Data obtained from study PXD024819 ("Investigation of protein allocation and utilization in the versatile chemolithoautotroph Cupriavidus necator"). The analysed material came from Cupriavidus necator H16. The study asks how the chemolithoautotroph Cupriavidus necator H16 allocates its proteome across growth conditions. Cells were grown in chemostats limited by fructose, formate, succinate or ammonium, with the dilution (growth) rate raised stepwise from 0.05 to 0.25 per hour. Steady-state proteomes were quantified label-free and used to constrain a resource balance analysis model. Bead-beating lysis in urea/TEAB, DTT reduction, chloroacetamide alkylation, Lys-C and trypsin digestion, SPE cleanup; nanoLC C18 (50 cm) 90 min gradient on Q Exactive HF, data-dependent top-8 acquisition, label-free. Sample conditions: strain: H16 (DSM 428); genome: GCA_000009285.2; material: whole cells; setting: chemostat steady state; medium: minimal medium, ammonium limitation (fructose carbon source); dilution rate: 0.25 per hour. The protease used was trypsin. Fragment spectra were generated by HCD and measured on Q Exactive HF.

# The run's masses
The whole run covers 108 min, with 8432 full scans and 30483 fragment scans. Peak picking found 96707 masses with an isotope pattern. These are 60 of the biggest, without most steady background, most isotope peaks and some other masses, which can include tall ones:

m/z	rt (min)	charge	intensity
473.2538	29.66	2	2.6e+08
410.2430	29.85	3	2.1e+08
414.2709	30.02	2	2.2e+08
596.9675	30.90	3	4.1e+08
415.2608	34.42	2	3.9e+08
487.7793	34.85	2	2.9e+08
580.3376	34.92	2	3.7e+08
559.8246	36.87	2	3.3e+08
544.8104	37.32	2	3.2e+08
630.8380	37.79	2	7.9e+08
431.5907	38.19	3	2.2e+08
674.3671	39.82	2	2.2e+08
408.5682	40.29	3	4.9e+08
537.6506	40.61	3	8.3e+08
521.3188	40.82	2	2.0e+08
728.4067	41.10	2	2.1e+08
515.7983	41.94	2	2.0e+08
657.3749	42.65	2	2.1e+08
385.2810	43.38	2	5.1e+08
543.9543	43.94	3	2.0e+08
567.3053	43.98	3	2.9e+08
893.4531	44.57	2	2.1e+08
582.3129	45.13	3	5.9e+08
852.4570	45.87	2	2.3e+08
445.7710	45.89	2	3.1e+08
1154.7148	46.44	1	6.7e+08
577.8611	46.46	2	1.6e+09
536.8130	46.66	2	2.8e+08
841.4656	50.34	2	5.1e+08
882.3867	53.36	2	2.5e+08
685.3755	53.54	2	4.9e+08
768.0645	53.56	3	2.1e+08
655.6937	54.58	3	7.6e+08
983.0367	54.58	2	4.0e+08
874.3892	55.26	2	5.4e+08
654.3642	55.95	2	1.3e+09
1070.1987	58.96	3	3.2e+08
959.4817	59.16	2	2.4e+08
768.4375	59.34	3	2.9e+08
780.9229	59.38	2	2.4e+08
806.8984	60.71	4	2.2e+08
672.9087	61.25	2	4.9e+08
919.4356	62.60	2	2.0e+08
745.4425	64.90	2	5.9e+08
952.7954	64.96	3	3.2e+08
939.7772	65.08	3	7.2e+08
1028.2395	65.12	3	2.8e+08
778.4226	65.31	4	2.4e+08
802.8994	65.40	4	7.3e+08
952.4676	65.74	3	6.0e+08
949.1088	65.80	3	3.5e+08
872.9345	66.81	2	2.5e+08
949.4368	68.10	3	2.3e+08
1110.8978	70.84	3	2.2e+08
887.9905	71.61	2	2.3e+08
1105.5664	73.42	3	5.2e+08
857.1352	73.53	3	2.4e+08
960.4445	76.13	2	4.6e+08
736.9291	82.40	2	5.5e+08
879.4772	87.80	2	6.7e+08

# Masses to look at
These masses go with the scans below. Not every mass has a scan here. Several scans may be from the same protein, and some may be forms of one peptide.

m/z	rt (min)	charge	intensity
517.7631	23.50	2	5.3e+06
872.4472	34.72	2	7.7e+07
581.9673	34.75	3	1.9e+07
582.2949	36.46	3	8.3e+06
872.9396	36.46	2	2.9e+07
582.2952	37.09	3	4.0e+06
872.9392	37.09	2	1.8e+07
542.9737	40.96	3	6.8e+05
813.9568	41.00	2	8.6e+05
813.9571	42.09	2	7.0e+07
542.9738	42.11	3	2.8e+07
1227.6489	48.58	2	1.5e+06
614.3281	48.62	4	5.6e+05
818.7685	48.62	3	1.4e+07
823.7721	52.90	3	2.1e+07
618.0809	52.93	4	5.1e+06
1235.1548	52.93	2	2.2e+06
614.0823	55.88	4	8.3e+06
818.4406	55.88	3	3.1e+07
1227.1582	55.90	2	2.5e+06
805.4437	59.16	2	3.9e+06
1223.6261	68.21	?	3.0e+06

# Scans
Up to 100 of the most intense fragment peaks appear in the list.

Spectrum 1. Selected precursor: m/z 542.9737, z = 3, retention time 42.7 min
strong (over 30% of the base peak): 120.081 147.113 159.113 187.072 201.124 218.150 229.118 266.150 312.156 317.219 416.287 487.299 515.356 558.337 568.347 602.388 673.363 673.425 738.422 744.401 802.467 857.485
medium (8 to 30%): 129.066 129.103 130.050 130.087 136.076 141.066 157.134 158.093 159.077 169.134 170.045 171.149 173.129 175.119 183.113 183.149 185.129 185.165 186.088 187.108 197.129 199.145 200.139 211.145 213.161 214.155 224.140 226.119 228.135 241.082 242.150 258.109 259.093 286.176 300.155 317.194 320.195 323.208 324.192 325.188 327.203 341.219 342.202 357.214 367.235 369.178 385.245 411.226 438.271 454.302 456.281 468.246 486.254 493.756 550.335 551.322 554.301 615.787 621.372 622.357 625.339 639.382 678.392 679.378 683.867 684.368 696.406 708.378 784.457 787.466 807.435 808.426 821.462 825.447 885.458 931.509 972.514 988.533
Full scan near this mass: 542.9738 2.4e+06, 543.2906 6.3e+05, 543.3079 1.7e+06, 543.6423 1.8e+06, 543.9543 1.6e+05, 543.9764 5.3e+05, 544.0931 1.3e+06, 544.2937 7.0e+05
Peak labels: internal AG = 129.066, y1-H2O = 129.103, y1-NH3 = 130.087, internal AS-H2O = 141.066, y1 = 147.113, internal NA-CO = 158.093, internal AS = 159.077, y3^2 = 159.113, internal VV-CO = 171.149, internal IV-CO = 185.165, internal NA = 186.088, internal GE = 187.072, internal SV = 187.108, internal VV = 199.145, y2-H2O = 200.139, y2-NH3 = 201.124, internal IV = 213.161, a2 = 214.155, y2 = 218.150, b2-H2O = 224.140, internal LN = 228.135, internal EE-H2O = 241.082, b2 = 242.150, internal AGE = 258.109, internal EE = 259.093, internal SVV = 286.176, y3 = 317.219, b3-H2O = 323.208, b3-NH3 = 324.192, internal VLN = 327.203, b3 = 341.219, internal ASVV = 357.214, internal SVVV = 385.245, y4 = 416.287, b4 = 454.302, y10-NH3^2 = 486.254, y5 = 515.356, b5-H2O = 550.335, b5-NH3 = 551.322, b5 = 568.347, y6 = 602.388, b6-H2O = 621.372, b6-NH3 = 622.357, b6 = 639.382, y7 = 673.425, b7-H2O = 678.392, b7-NH3 = 679.378, b7 = 696.406, y8-H2O = 784.457, y8 = 802.467, b8-H2O = 807.435, b8-NH3 = 808.426, b8 = 825.447, y9 = 931.509, y10 = 988.533
Candidates, best first: {"QIVLNAGEEASVVVAK": "99%"}
Source protein: Chaperonin GroEL (groEL, Q0KDR7)

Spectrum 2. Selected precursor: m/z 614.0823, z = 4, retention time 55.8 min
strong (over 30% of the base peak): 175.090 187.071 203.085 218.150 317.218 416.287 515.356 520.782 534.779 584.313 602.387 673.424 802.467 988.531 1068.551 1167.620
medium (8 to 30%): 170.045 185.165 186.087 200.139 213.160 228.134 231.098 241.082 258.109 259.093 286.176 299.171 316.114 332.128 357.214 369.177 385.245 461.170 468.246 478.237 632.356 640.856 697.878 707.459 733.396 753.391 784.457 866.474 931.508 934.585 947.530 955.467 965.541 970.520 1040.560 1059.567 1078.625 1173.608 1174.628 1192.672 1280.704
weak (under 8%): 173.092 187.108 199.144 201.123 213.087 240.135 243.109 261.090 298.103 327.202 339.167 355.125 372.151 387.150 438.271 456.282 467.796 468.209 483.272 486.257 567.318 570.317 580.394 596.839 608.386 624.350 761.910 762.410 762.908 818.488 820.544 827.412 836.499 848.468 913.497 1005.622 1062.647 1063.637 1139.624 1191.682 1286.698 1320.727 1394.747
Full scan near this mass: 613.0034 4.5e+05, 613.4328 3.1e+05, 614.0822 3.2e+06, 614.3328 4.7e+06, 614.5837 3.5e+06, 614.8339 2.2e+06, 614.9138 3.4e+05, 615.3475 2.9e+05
Against scan 1, this peptide measures about 826.40 Da heavier. Shared peaks include scan 1's y3, y4, y5, y6, y7, y8, y9 and y10. Moved by the same mass: that scan's b2 to 1068.551 (b9 here), b3 to 1167.620 (b10 here), b4 to 1280.704 (b11 here), b5 to 1394.747 (b12 here).
Peak labels: a2 = 175.090, internal IV-CO = 185.165, internal NA = 186.087, internal GE = 187.071, internal SV = 187.108, internal VV = 199.144, y2-H2O = 200.139, y2-NH3 = 201.123, b2 = 203.085, internal IV = 213.160, y2 = 218.150, internal LN = 228.134, internal EE-CO = 231.098, internal EE-H2O = 241.082, internal NAG = 243.109, internal AGE = 258.109, internal EE = 259.093, internal ME = 261.090, internal SVV = 286.176, internal GEE-H2O = 298.103, internal LNA = 299.171, internal GEE = 316.114, y3 = 317.218, internal VLN = 327.202, b3 = 332.128, internal ASVV = 357.214, internal NAGE = 372.151, internal SVVV = 385.245, internal AGEE = 387.150, y4 = 416.287, b4 = 461.170, b8^2 = 478.237, y10-NH3^2 = 486.257, y5 = 515.356, b9^2 = 534.779, b10^2 = 584.313, y6 = 602.387, internal PLRQI = 608.386, b11^2 = 640.856, y7 = 673.424, b12^2 = 697.878, internal PLRQIV = 707.459, b13^2 = 733.396, b14-NH3^2 = 753.391, b14^2 = 761.910, b14^2 M+1 = 762.410, b14^2 M+2 = 762.908, y8-H2O = 784.457, y8 = 802.467, b7 = 827.412, y9-H2O = 913.497, y9 = 931.508, b8 = 955.467, y10-H2O = 970.520, y10 = 988.531, a9 = 1040.560, y11 = 1059.567, b9 = 1068.551, a10 = 1139.624, b10 = 1167.620, y12 = 1173.608, b11 = 1280.704, y13 = 1286.698, b12 = 1394.747
Candidates, best first: {"AMEEPLRQIVLNAGEEASVVVAK": "99%"}
Source protein: Chaperonin GroEL (groEL, Q0KDR7)

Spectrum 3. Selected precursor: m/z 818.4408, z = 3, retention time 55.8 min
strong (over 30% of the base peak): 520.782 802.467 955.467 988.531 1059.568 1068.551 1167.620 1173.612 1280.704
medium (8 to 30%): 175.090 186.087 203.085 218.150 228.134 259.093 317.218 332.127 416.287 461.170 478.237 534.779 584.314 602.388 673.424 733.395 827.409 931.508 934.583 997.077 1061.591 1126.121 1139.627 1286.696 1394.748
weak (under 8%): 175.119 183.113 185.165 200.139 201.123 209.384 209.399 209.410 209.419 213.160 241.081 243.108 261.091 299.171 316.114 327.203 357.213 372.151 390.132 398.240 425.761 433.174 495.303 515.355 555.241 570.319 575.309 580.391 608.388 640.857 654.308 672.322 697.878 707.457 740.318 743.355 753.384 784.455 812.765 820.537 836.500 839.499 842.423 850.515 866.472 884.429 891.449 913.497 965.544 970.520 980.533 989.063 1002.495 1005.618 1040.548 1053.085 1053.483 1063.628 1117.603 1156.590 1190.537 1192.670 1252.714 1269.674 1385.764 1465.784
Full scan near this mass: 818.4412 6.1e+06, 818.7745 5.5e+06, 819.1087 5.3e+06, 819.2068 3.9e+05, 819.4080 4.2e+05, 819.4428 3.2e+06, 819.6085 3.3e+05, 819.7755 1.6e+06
Same neutral mass as scan 2, at another charge and at about the same time. The peaks in common include that scan's y6, y7, y8, y9, y10, y11, y12 and y13.
Peak labels: a2 = 175.090, internal IV-CO = 185.165, internal NA = 186.087, y2-H2O = 200.139, y2-NH3 = 201.123, b2 = 203.085, internal IV = 213.160, y2 = 218.150, internal LN = 228.134, internal EE-H2O = 241.081, internal NAG = 243.108, internal EE = 259.093, internal ME = 261.091, internal LNA = 299.171, internal GEE = 316.114, y3 = 317.218, internal VLN = 327.203, b3 = 332.127, internal ASVV = 357.213, internal NAGE = 372.151, internal MEE = 390.132, internal VLNA = 398.240, y4 = 416.287, a4 = 433.174, b4 = 461.170, b8^2 = 478.237, internal PLRQ = 495.303, y5 = 515.355, b9^2 = 534.779, b10-H2O^2 = 575.309, b10^2 = 584.314, y6 = 602.388, internal PLRQI = 608.388, b11^2 = 640.857, y7 = 673.424, b12^2 = 697.878, internal PLRQIV = 707.457, b13^2 = 733.395, y8-H2O = 784.455, y8 = 802.467, parent-NH3^3 = 812.765, b7 = 827.409, y9-H2O = 913.497, y9 = 931.508, b8 = 955.467, y10-H2O = 970.520, y10 = 988.531, y19^2 = 997.077, y20-NH3^2 = 1053.085, y11 = 1059.568, y20^2 = 1061.591, b9 = 1068.551, y21-NH3^2 = 1117.603, y21^2 = 1126.121, a10 = 1139.627, y12-NH3 = 1156.590, b10 = 1167.620, y12 = 1173.612, a11 = 1252.714, y13-NH3 = 1269.674, b11 = 1280.704, y13 = 1286.696, y14 = 1385.764, b12 = 1394.748, b13 = 1465.784
Candidates, best first: {"AMEEPLRQIVLNAGEEASVVVAK": "99%"}
Source protein: Chaperonin GroEL (groEL, Q0KDR7)

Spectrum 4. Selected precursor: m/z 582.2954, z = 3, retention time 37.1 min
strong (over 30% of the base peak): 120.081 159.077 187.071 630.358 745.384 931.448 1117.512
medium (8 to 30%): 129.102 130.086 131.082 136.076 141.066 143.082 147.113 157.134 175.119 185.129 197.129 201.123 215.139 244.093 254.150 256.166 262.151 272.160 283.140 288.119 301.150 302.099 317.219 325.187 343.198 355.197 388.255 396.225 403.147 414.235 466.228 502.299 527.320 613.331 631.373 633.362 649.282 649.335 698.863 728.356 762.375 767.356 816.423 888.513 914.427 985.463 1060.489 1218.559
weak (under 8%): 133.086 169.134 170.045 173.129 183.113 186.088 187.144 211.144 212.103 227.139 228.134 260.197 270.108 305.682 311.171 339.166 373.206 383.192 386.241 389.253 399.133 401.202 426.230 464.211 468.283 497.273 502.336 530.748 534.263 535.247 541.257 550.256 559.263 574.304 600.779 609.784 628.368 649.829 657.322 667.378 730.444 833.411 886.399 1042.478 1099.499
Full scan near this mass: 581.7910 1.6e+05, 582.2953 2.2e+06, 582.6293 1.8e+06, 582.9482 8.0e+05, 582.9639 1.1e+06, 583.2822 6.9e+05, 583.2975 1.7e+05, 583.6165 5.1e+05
Peak labels: y1-H2O = 129.102, y1-NH3 = 130.086, internal SA-CO = 131.082, internal SA-H2O = 141.066, b2 = 143.082, y1 = 147.113, internal AI-CO = 157.134, internal SA = 159.077, internal IS-CO = 173.129, internal IS-H2O = 183.113, internal AI = 185.129, internal NA = 186.088, internal GE = 187.071, internal LT-CO = 187.144, internal LT-H2O = 197.129, internal IS = 201.123, internal LT = 215.139, internal DQ = 244.093, internal AIS-H2O = 254.150, b3 = 256.166, y2 = 260.197, internal TGE-H2O = 270.108, internal AIS = 272.160, internal TGE = 288.119, internal GEN[Deamidated] = 302.099, y3 = 317.219, b4-H2O = 325.187, b4 = 343.198, internal SALT = 373.206, a5 = 386.241, y4 = 388.255, b5-H2O = 396.225, internal LTGE = 401.202, internal TGEN[Deamidated] = 403.147, b5 = 414.235, y9^2 = 466.228, y5 = 502.299, b6 = 527.320, y10^2 = 530.748, y11-H2O^2 = 550.256, y11^2 = 559.263, y12-H2O^2 = 600.779, y12^2 = 609.784, y6-NH3 = 613.331, b7 = 628.368, y6 = 630.358, y13-H2O^2 = 657.322, b8-H2O = 667.378, y7-NH3 = 728.356, y7 = 745.384, y8 = 816.423, y9-NH3 = 914.427, y9 = 931.448, y10-H2O = 1042.478, y10 = 1060.489, y11-H2O = 1099.499, y11 = 1117.512, y12 = 1218.559
Candidates, best first: {"AAISALTGEN[Deamidated]ADQNAGIK": "99%"}
Source protein: Chaperonin GroEL (groEL, Q0KDR7)

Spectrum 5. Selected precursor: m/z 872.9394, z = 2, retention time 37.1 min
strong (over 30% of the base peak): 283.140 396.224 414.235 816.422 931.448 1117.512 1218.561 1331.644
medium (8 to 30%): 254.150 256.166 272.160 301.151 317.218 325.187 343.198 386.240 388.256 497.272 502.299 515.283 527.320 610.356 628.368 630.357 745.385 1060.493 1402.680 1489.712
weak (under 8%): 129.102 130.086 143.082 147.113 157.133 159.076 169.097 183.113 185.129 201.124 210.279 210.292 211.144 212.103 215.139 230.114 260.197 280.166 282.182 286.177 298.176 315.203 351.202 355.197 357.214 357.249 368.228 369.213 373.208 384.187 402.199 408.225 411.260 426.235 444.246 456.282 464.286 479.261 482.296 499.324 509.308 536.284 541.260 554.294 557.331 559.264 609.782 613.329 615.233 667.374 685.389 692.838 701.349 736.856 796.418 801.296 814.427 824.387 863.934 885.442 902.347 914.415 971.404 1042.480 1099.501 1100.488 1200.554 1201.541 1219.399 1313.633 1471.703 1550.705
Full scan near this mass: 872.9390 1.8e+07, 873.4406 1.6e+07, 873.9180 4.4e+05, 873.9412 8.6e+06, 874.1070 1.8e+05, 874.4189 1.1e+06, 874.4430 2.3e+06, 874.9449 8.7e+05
The same neutral mass as scan 4, at another charge and at about the same time. Recurring here: that scan's y7, y8, y9, y10, y11, y11^2, y12 and y12^2.
Peak labels: y1-H2O = 129.102, y1-NH3 = 130.086, b2 = 143.082, y1 = 147.113, internal AI-CO = 157.133, internal SA = 159.076, internal IS-H2O = 183.113, internal AI = 185.129, internal IS = 201.124, internal LT = 215.139, internal AIS-H2O = 254.150, b3 = 256.166, y2 = 260.197, internal AIS = 272.160, internal ALT = 286.177, a4 = 315.203, y3 = 317.218, b4-H2O = 325.187, b4 = 343.198, internal SALT = 373.208, a5 = 386.240, y4 = 388.256, b5-H2O = 396.224, b5 = 414.235, a6 = 499.324, y5 = 502.299, b6-H2O = 509.308, b6 = 527.320, y11^2 = 559.264, y12^2 = 609.782, b7-H2O = 610.356, y6-NH3 = 613.329, b7 = 628.368, y6 = 630.357, b8-H2O = 667.374, b8 = 685.389, y14-H2O^2 = 692.838, y7 = 745.385, b9-H2O = 796.418, b9 = 814.427, y8 = 816.422, parent-H2O^2 = 863.934, y9-NH3 = 914.415, y9 = 931.448, y10-H2O = 1042.480, y10 = 1060.493, y11-H2O = 1099.501, y11-NH3 = 1100.488, y11 = 1117.512, y12-H2O = 1200.554, y12-NH3 = 1201.541, y12 = 1218.561, y13-H2O = 1313.633, y13 = 1331.644, y14 = 1402.680, y15-H2O = 1471.703, y15 = 1489.712
Candidates, best first: {"AAISALTGEN[Deamidated]ADQNAGIK": "99%"}
Source protein: Chaperonin GroEL (groEL, Q0KDR7)

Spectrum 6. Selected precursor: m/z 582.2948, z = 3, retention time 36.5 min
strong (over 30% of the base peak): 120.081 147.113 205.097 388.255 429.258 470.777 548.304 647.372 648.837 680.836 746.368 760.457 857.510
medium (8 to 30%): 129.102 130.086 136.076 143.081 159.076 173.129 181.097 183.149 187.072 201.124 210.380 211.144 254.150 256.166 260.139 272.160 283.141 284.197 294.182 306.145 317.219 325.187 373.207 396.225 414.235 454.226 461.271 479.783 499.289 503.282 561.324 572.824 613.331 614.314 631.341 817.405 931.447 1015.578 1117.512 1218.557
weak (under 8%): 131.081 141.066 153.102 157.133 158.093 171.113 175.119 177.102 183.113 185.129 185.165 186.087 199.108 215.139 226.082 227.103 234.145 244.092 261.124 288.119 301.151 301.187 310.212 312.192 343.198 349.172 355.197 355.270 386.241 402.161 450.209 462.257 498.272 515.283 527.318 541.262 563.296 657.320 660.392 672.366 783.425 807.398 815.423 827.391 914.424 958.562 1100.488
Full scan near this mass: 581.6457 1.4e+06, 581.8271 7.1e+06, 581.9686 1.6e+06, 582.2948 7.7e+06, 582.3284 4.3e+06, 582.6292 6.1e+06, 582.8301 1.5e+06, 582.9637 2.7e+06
The same neutral mass as scan 5, at another charge. A modification may sit on another residue here, which would move the fragments between the two sites. Recurring here: that scan's b5, b6, y1, y3, y4, y9, y11 and y12.
Peak labels: y1-H2O = 129.102, y1-NH3 = 130.086, b2 = 143.081, y1 = 147.113, internal N[Deamidated]AG = 244.092, internal AIS-H2O = 254.150, b3 = 256.166, internal AIS = 272.160, internal TGE = 288.119, y3 = 317.219, b4-H2O = 325.187, b4 = 343.198, internal SALT = 373.207, a5 = 386.241, y4 = 388.255, b5-H2O = 396.225, internal TGEN = 402.161, b5 = 414.235, y5 = 503.282, b6 = 527.318, y6-NH3 = 614.314, y6 = 631.341, y13-H2O^2 = 657.320, y7 = 746.368, y8 = 817.405, y9-NH3 = 914.424, y9 = 931.447, y11-NH3 = 1100.488, y11 = 1117.512, y12 = 1218.557
Candidates, best first: {"AAISALTGENADQN[Deamidated]AGIK": "99%"}
Source protein: Chaperonin GroEL (groEL, Q0KDR7)

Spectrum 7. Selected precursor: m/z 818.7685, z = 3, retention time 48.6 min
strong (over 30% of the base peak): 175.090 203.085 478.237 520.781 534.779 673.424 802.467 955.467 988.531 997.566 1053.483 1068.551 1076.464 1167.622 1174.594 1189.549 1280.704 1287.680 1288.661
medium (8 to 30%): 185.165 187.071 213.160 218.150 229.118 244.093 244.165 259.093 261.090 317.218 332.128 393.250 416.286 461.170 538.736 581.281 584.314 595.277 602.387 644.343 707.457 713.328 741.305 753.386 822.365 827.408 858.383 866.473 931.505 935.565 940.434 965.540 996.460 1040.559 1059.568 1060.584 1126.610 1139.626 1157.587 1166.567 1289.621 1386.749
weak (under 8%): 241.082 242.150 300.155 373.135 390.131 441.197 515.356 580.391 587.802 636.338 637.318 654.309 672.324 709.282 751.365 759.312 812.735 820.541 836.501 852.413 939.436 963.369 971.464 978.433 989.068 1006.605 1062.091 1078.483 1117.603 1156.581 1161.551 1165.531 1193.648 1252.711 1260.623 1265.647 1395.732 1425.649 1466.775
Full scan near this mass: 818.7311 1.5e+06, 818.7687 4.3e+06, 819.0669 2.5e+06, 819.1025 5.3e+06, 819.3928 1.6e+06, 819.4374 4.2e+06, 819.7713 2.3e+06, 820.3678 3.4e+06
Against scan 3, this peptide measures about 0.98 Da heavier. Recurring here: that scan's y4, y5, y6, y7, y8, y9, y10 and y11. Moved by the same mass: scan 3's b12 to 1395.732, b13 to 1466.775, y12 to 1174.594, y13 to 1287.680, y14 to 1386.749.
Peak labels: a2 = 175.090, internal IV-CO = 185.165, internal N[Deamidated]A = 187.071, b2 = 203.085, internal IV = 213.160, y2 = 218.150, internal LN[Deamidated] = 229.118, internal EE-H2O = 241.082, internal QI = 242.150, internal N[Deamidated]AG = 244.093, internal EE = 259.093, internal ME = 261.090, internal LN[Deamidated]A = 300.155, y3 = 317.218, b3 = 332.128, internal N[Deamidated]AGE = 373.135, internal MEE = 390.131, y4 = 416.286, b4 = 461.170, b8^2 = 478.237, y5 = 515.356, b9^2 = 534.779, b10^2 = 584.314, y12^2 = 587.802, y6 = 602.387, y13^2 = 644.343, y7 = 673.424, internal PLRQIV = 707.457, b14-H2O^2 = 753.386, y8 = 802.467, b7 = 827.408, y9 = 931.505, b8 = 955.467, y10 = 988.531, y19^2 = 997.566, a9 = 1040.559, y11 = 1059.568, y20^2 = 1062.091, b9 = 1068.551, y21-H2O^2 = 1117.603, y21^2 = 1126.610, a10 = 1139.626, y12-H2O = 1156.581, b10 = 1167.622, y12 = 1174.594, a11 = 1252.711, b11 = 1280.704, y13 = 1287.680, y14 = 1386.749, b12 = 1395.732, b13 = 1466.775
Candidates, best first: {"AMEEPLRQIVLN[Deamidated]AGEEASVVVAK": "99%"}
Source protein: Chaperonin GroEL (groEL, Q0KDR7)

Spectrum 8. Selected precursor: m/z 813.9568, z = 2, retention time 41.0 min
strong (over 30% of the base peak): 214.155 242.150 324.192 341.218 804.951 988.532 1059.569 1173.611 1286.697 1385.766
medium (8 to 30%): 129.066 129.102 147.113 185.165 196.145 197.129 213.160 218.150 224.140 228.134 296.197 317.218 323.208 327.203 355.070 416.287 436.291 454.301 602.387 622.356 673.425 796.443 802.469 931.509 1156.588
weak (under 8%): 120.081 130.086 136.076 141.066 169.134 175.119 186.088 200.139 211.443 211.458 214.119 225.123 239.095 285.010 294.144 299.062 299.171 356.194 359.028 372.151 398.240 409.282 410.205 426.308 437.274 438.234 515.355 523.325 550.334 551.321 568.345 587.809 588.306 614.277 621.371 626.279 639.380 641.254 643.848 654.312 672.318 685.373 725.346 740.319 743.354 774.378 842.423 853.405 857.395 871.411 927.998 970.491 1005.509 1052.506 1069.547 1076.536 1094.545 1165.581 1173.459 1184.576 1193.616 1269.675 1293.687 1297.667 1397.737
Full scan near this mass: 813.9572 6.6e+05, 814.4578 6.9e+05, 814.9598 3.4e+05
The same neutral mass as scan 1, at another charge, but 2 min earlier. The peaks in common include that scan's y3, y4, y5, y6, y7, y8, y9 and y10.
Peak labels: internal AG = 129.066, y1-H2O = 129.102, y1-NH3 = 130.086, y1 = 147.113, internal IV-CO = 185.165, internal NA = 186.088, y2-H2O = 200.139, internal IV = 213.160, a2 = 214.155, y2 = 218.150, b2-H2O = 224.140, b2-NH3 = 225.123, internal LN = 228.134, b2 = 242.150, internal LNA = 299.171, y3 = 317.218, b3-H2O = 323.208, b3-NH3 = 324.192, internal VLN = 327.203, b3 = 341.218, internal LNAG = 356.194, internal NAGE = 372.151, internal VLNA = 398.240, y4 = 416.287, a4 = 426.308, b4-H2O = 436.291, b4-NH3 = 437.274, b4 = 454.301, y5 = 515.355, b5-H2O = 550.334, b5-NH3 = 551.321, b5 = 568.345, y6 = 602.387, b6-H2O = 621.371, b6-NH3 = 622.356, b6 = 639.380, y13^2 = 643.848, y7 = 673.425, y8 = 802.469, parent-H2O^2 = 804.951, y9 = 931.509, y10 = 988.532, y11 = 1059.569, b11-H2O = 1094.545, y12-NH3 = 1156.588, y12 = 1173.611, b12-H2O = 1193.616, y13-NH3 = 1269.675, y13 = 1286.697, y14 = 1385.766
Candidates, best first: {"QIVLNAGEEASVVVAK": "99%"}
Source protein: Chaperonin GroEL (groEL, Q0KDR7)

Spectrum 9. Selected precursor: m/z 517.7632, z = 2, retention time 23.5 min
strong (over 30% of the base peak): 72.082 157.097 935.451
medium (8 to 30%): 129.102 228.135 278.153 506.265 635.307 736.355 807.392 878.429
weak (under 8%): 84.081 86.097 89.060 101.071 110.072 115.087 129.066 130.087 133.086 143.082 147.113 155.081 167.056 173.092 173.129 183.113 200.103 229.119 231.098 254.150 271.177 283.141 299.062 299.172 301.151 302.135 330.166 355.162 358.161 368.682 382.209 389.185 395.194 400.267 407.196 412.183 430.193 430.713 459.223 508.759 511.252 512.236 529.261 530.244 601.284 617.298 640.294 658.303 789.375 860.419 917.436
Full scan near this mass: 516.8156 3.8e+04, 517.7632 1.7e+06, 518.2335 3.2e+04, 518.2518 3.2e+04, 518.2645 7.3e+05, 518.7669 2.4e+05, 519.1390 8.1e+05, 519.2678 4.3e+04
Peak labels: imm(V) = 72.082, imm(K-NH3) = 84.081, internal GA-CO = 101.071, internal AA-CO = 115.087, internal GA = 129.066, a2 = 129.102, y1-NH3 = 130.087, internal AA = 143.082, y1 = 147.113, internal AT-H2O = 155.081, b2 = 157.097, internal AT = 173.092, internal GAA = 200.103, b3 = 228.135, internal EV = 229.119, internal TE = 231.098, a4 = 271.177, y2 = 278.153, b4 = 299.172, internal GAAT = 301.151, internal ATE = 302.135, internal TEV = 330.166, internal EVE = 358.161, y6^2 = 368.682, b5-H2O = 382.209, y3-H2O = 389.185, y7-H2O^2 = 395.194, y3 = 407.196, y8-H2O^2 = 430.713, y9-H2O^2 = 459.223, y4 = 506.265, parent-H2O^2 = 508.759, b6-H2O = 511.252, b6 = 529.261, y5-H2O = 617.298, y5 = 635.307, y6 = 736.355, y7-H2O = 789.375, y7 = 807.392, y8-H2O = 860.419, y8 = 878.429, y9-H2O = 917.436, y9 = 935.451
Candidates, best first: {"VGAATEVEMK": "99%"}
Source protein: Chaperonin GroEL (groEL, Q0KDR7)

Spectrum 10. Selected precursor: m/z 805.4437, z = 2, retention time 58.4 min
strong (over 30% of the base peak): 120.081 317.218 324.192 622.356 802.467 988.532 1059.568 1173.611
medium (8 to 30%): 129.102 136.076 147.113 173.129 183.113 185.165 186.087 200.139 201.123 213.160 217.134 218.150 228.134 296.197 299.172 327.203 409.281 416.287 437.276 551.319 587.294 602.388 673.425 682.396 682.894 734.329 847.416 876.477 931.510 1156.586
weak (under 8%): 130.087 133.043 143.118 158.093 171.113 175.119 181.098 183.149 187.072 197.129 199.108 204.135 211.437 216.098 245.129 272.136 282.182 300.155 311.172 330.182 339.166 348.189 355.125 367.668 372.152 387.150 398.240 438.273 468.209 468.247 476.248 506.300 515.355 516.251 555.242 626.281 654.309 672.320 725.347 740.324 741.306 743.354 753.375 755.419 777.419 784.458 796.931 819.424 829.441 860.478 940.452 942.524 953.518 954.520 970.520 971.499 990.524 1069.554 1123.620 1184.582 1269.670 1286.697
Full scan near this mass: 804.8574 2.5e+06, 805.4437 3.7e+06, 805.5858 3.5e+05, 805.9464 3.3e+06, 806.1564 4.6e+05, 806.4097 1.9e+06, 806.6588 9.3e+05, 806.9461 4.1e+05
Relative to scan 8, the neutral mass is about 17.03 Da lighter. Shared peaks include scan 8's y6, y7, y8, y9, y10, y11, y12 and y13. Shifted by that mass: that scan's b3 to 324.192, b4 to 437.276, b5 to 551.319, b6 to 622.356.
Peak labels: y1-H2O = 129.102, y1-NH3 = 130.087, internal VA-CO = 143.118, y1 = 147.113, internal NA-CO = 158.093, internal VA = 171.113, internal IV-CO = 185.165, internal NA = 186.087, internal GE = 187.072, a2 = 197.129, y2-H2O = 200.139, y2-NH3 = 201.123, internal IV = 213.160, y2 = 218.150, internal LN = 228.134, a3 = 296.197, internal LNA = 299.172, y3 = 317.218, b3 = 324.192, internal VLN = 327.203, internal NAGE = 372.152, internal AGEE = 387.150, internal VLNA = 398.240, a4 = 409.281, y4 = 416.287, b4 = 437.276, y5 = 515.355, b5 = 551.319, y6 = 602.388, b6 = 622.356, y7 = 673.425, y8-H2O = 784.458, parent-NH3^2 = 796.931, y8 = 802.467, y9 = 931.510, y10-H2O = 970.520, y10-NH3 = 971.499, y10 = 988.532, y11 = 1059.568, y12-NH3 = 1156.586, y12 = 1173.611, y13-NH3 = 1269.670, y13 = 1286.697
Candidates, best first: {"[Gln->pyro-Glu]-QIVLNAGEEASVVVAK": "99%"}
Source protein: Chaperonin GroEL (groEL, Q0KDR7)

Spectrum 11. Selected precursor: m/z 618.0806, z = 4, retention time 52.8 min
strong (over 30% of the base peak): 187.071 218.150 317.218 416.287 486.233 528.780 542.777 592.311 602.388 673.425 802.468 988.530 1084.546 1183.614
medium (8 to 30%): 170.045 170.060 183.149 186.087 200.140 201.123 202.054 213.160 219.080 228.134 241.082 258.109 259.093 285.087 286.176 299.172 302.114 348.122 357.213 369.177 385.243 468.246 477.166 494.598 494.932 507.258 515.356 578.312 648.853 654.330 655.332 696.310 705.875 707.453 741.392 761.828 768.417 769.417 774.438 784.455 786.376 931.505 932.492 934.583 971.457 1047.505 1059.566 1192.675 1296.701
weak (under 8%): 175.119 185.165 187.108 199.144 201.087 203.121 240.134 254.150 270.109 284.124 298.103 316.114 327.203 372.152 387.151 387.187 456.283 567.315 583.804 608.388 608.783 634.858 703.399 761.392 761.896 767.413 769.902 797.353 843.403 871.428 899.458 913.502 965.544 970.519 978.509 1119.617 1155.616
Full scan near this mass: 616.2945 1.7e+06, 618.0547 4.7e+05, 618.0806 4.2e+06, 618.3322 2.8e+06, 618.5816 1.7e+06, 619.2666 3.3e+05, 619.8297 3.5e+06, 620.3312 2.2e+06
Compared with scan 3, the neutral mass is about 15.99 Da heavier. Shared peaks include scan 3's y4, y5, y6, y7, y8, y9, y10 and y11. Moved by the same mass: scan 3's b2 to 219.080, b3 to 348.122, b4 to 477.166, b7 to 843.403, b8 to 971.457.
Peak labels: internal IV-CO = 185.165, internal NA = 186.087, internal GE = 187.071, internal SV = 187.108, internal VV = 199.144, y2-H2O = 200.140, internal EA = 201.087, y2-NH3 = 201.123, internal IV = 213.160, y2 = 218.150, b2 = 219.080, internal LN = 228.134, internal EE-H2O = 241.082, internal AGE = 258.109, internal EE = 259.093, b3-CH4SO = 284.124, internal SVV = 286.176, internal GEE-H2O = 298.103, internal LNA = 299.172, internal GEE = 316.114, y3 = 317.218, internal VLN = 327.203, b3 = 348.122, internal ASVV = 357.213, internal NAGE = 372.152, internal SVVV = 385.243, internal AGEE = 387.151, internal EASV = 387.187, y4 = 416.287, b4 = 477.166, b8^2 = 486.233, y5 = 515.356, b9^2 = 542.777, b10^2 = 592.311, y6 = 602.388, internal PLRQI = 608.388, b11^2 = 648.853, y7 = 673.425, b12^2 = 705.875, internal PLRQIV = 707.453, b13^2 = 741.392, b14-NH3^2 = 761.392, b14-NH3^2 M+1 = 761.896, b14^2 = 769.902, y8-H2O = 784.455, y8 = 802.468, b7 = 843.403, y9-H2O = 913.502, y9 = 931.505, y10-H2O = 970.519, b8 = 971.457, y10 = 988.530, y11 = 1059.566, b9 = 1084.546, b10-CH4SO = 1119.617, a10 = 1155.616, b10 = 1183.614, b11 = 1296.701
Candidates, best first: {"AM[Oxidation]EEPLRQIVLNAGEEASVVVAK": "99%"}
Source protein: Chaperonin GroEL (groEL, Q0KDR7)

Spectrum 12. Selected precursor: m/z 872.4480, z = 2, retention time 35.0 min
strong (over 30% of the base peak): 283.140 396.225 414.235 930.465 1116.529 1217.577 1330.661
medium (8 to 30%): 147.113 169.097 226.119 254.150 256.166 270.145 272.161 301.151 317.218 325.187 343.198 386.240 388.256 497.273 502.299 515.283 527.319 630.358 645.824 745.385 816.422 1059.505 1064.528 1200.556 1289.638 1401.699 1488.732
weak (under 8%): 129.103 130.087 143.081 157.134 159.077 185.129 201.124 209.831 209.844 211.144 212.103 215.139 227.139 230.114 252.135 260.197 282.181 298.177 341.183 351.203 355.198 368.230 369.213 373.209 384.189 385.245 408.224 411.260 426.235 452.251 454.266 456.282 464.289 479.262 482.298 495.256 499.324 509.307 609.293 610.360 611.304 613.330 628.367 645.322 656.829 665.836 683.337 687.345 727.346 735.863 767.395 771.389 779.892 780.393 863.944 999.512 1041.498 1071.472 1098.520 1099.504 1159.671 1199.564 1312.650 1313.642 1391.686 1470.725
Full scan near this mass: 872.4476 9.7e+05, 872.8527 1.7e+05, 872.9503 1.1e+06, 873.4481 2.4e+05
Relative to scan 6, the neutral mass is about 0.98 Da lighter. The peaks in common include scan 6's b2, b3, b4, b5, b6, y1, y3 and y4. Moved by the same mass: scan 6's y5 to 502.299, y6 to 630.358, y7 to 745.385, y8 to 816.422, y9 to 930.465.
Peak labels: y1-H2O = 129.103, y1-NH3 = 130.087, b2 = 143.081, y1 = 147.113, internal AI-CO = 157.134, internal SA = 159.077, internal AI = 185.129, internal IS = 201.124, internal LT = 215.139, internal AIS-H2O = 254.150, b3 = 256.166, y2 = 260.197, internal AIS = 272.161, y3 = 317.218, b4-H2O = 325.187, b4 = 343.198, internal SALT = 373.209, internal ISAL = 385.245, a5 = 386.240, y4 = 388.256, b5-H2O = 396.225, b5 = 414.235, a6 = 499.324, y5 = 502.299, b6-H2O = 509.307, b6 = 527.319, y12^2 = 609.293, b7-H2O = 610.360, y6-NH3 = 613.330, b7 = 628.367, y6 = 630.358, y13-H2O^2 = 656.829, y13^2 = 665.836, y15-H2O^2 = 735.863, y7 = 745.385, y8 = 816.422, y9 = 930.465, b11 = 999.512, y10-H2O = 1041.498, y10 = 1059.505, y11-H2O = 1098.520, y11-NH3 = 1099.504, y11 = 1116.529, y12-H2O = 1199.564, y12-NH3 = 1200.556, y12 = 1217.577, y13-H2O = 1312.650, y13-NH3 = 1313.642, y13 = 1330.661, y14 = 1401.699, y15-H2O = 1470.725, y15 = 1488.732
Candidates, best first: {"AAISALTGENADQNAGIK": "99%"}
Source protein: Chaperonin GroEL (groEL, Q0KDR7)

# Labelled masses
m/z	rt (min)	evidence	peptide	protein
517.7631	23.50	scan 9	VGAATEVEMK	groEL
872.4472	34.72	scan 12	AAISALTGENADQNAGIK	groEL
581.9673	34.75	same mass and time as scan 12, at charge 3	AAISALTGENADQNAGIK	groEL
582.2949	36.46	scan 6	AAISALTGENADQN[Deamidated]AGIK	groEL
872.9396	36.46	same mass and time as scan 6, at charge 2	AAISALTGENADQN[Deamidated]AGIK	groEL
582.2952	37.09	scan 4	AAISALTGEN[Deamidated]ADQNAGIK	groEL
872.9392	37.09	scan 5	AAISALTGEN[Deamidated]ADQNAGIK	groEL
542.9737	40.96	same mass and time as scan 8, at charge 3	QIVLNAGEEASVVVAK	groEL
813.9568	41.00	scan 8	QIVLNAGEEASVVVAK	groEL
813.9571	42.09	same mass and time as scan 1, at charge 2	QIVLNAGEEASVVVAK	groEL
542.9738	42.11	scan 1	QIVLNAGEEASVVVAK	groEL
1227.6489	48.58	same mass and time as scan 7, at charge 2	AMEEPLRQIVLN[Deamidated]AGEEASVVVAK	groEL
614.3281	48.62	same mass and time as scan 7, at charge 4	AMEEPLRQIVLN[Deamidated]AGEEASVVVAK	groEL
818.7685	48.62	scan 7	AMEEPLRQIVLN[Deamidated]AGEEASVVVAK	groEL
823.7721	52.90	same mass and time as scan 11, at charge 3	AM[Oxidation]EEPLRQIVLNAGEEASVVVAK	groEL
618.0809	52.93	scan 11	AM[Oxidation]EEPLRQIVLNAGEEASVVVAK	groEL
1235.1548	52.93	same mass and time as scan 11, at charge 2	AM[Oxidation]EEPLRQIVLNAGEEASVVVAK	groEL
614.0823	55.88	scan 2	AMEEPLRQIVLNAGEEASVVVAK	groEL
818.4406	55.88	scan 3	AMEEPLRQIVLNAGEEASVVVAK	groEL
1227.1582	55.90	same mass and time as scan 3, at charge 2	AMEEPLRQIVLNAGEEASVVVAK	groEL
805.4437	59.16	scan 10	[Gln->pyro-Glu]-QIVLNAGEEASVVVAK	groEL
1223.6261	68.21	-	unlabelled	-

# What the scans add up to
- Scans 1, 2, 3, 4, 5, 6, 7, 8, 9, 10, 11 and 12: 4 peptides of Chaperonin GroEL (groEL, Q0KDR7). These scans cover residues 381-390, 424-441 and 446-468 of its 547 residues.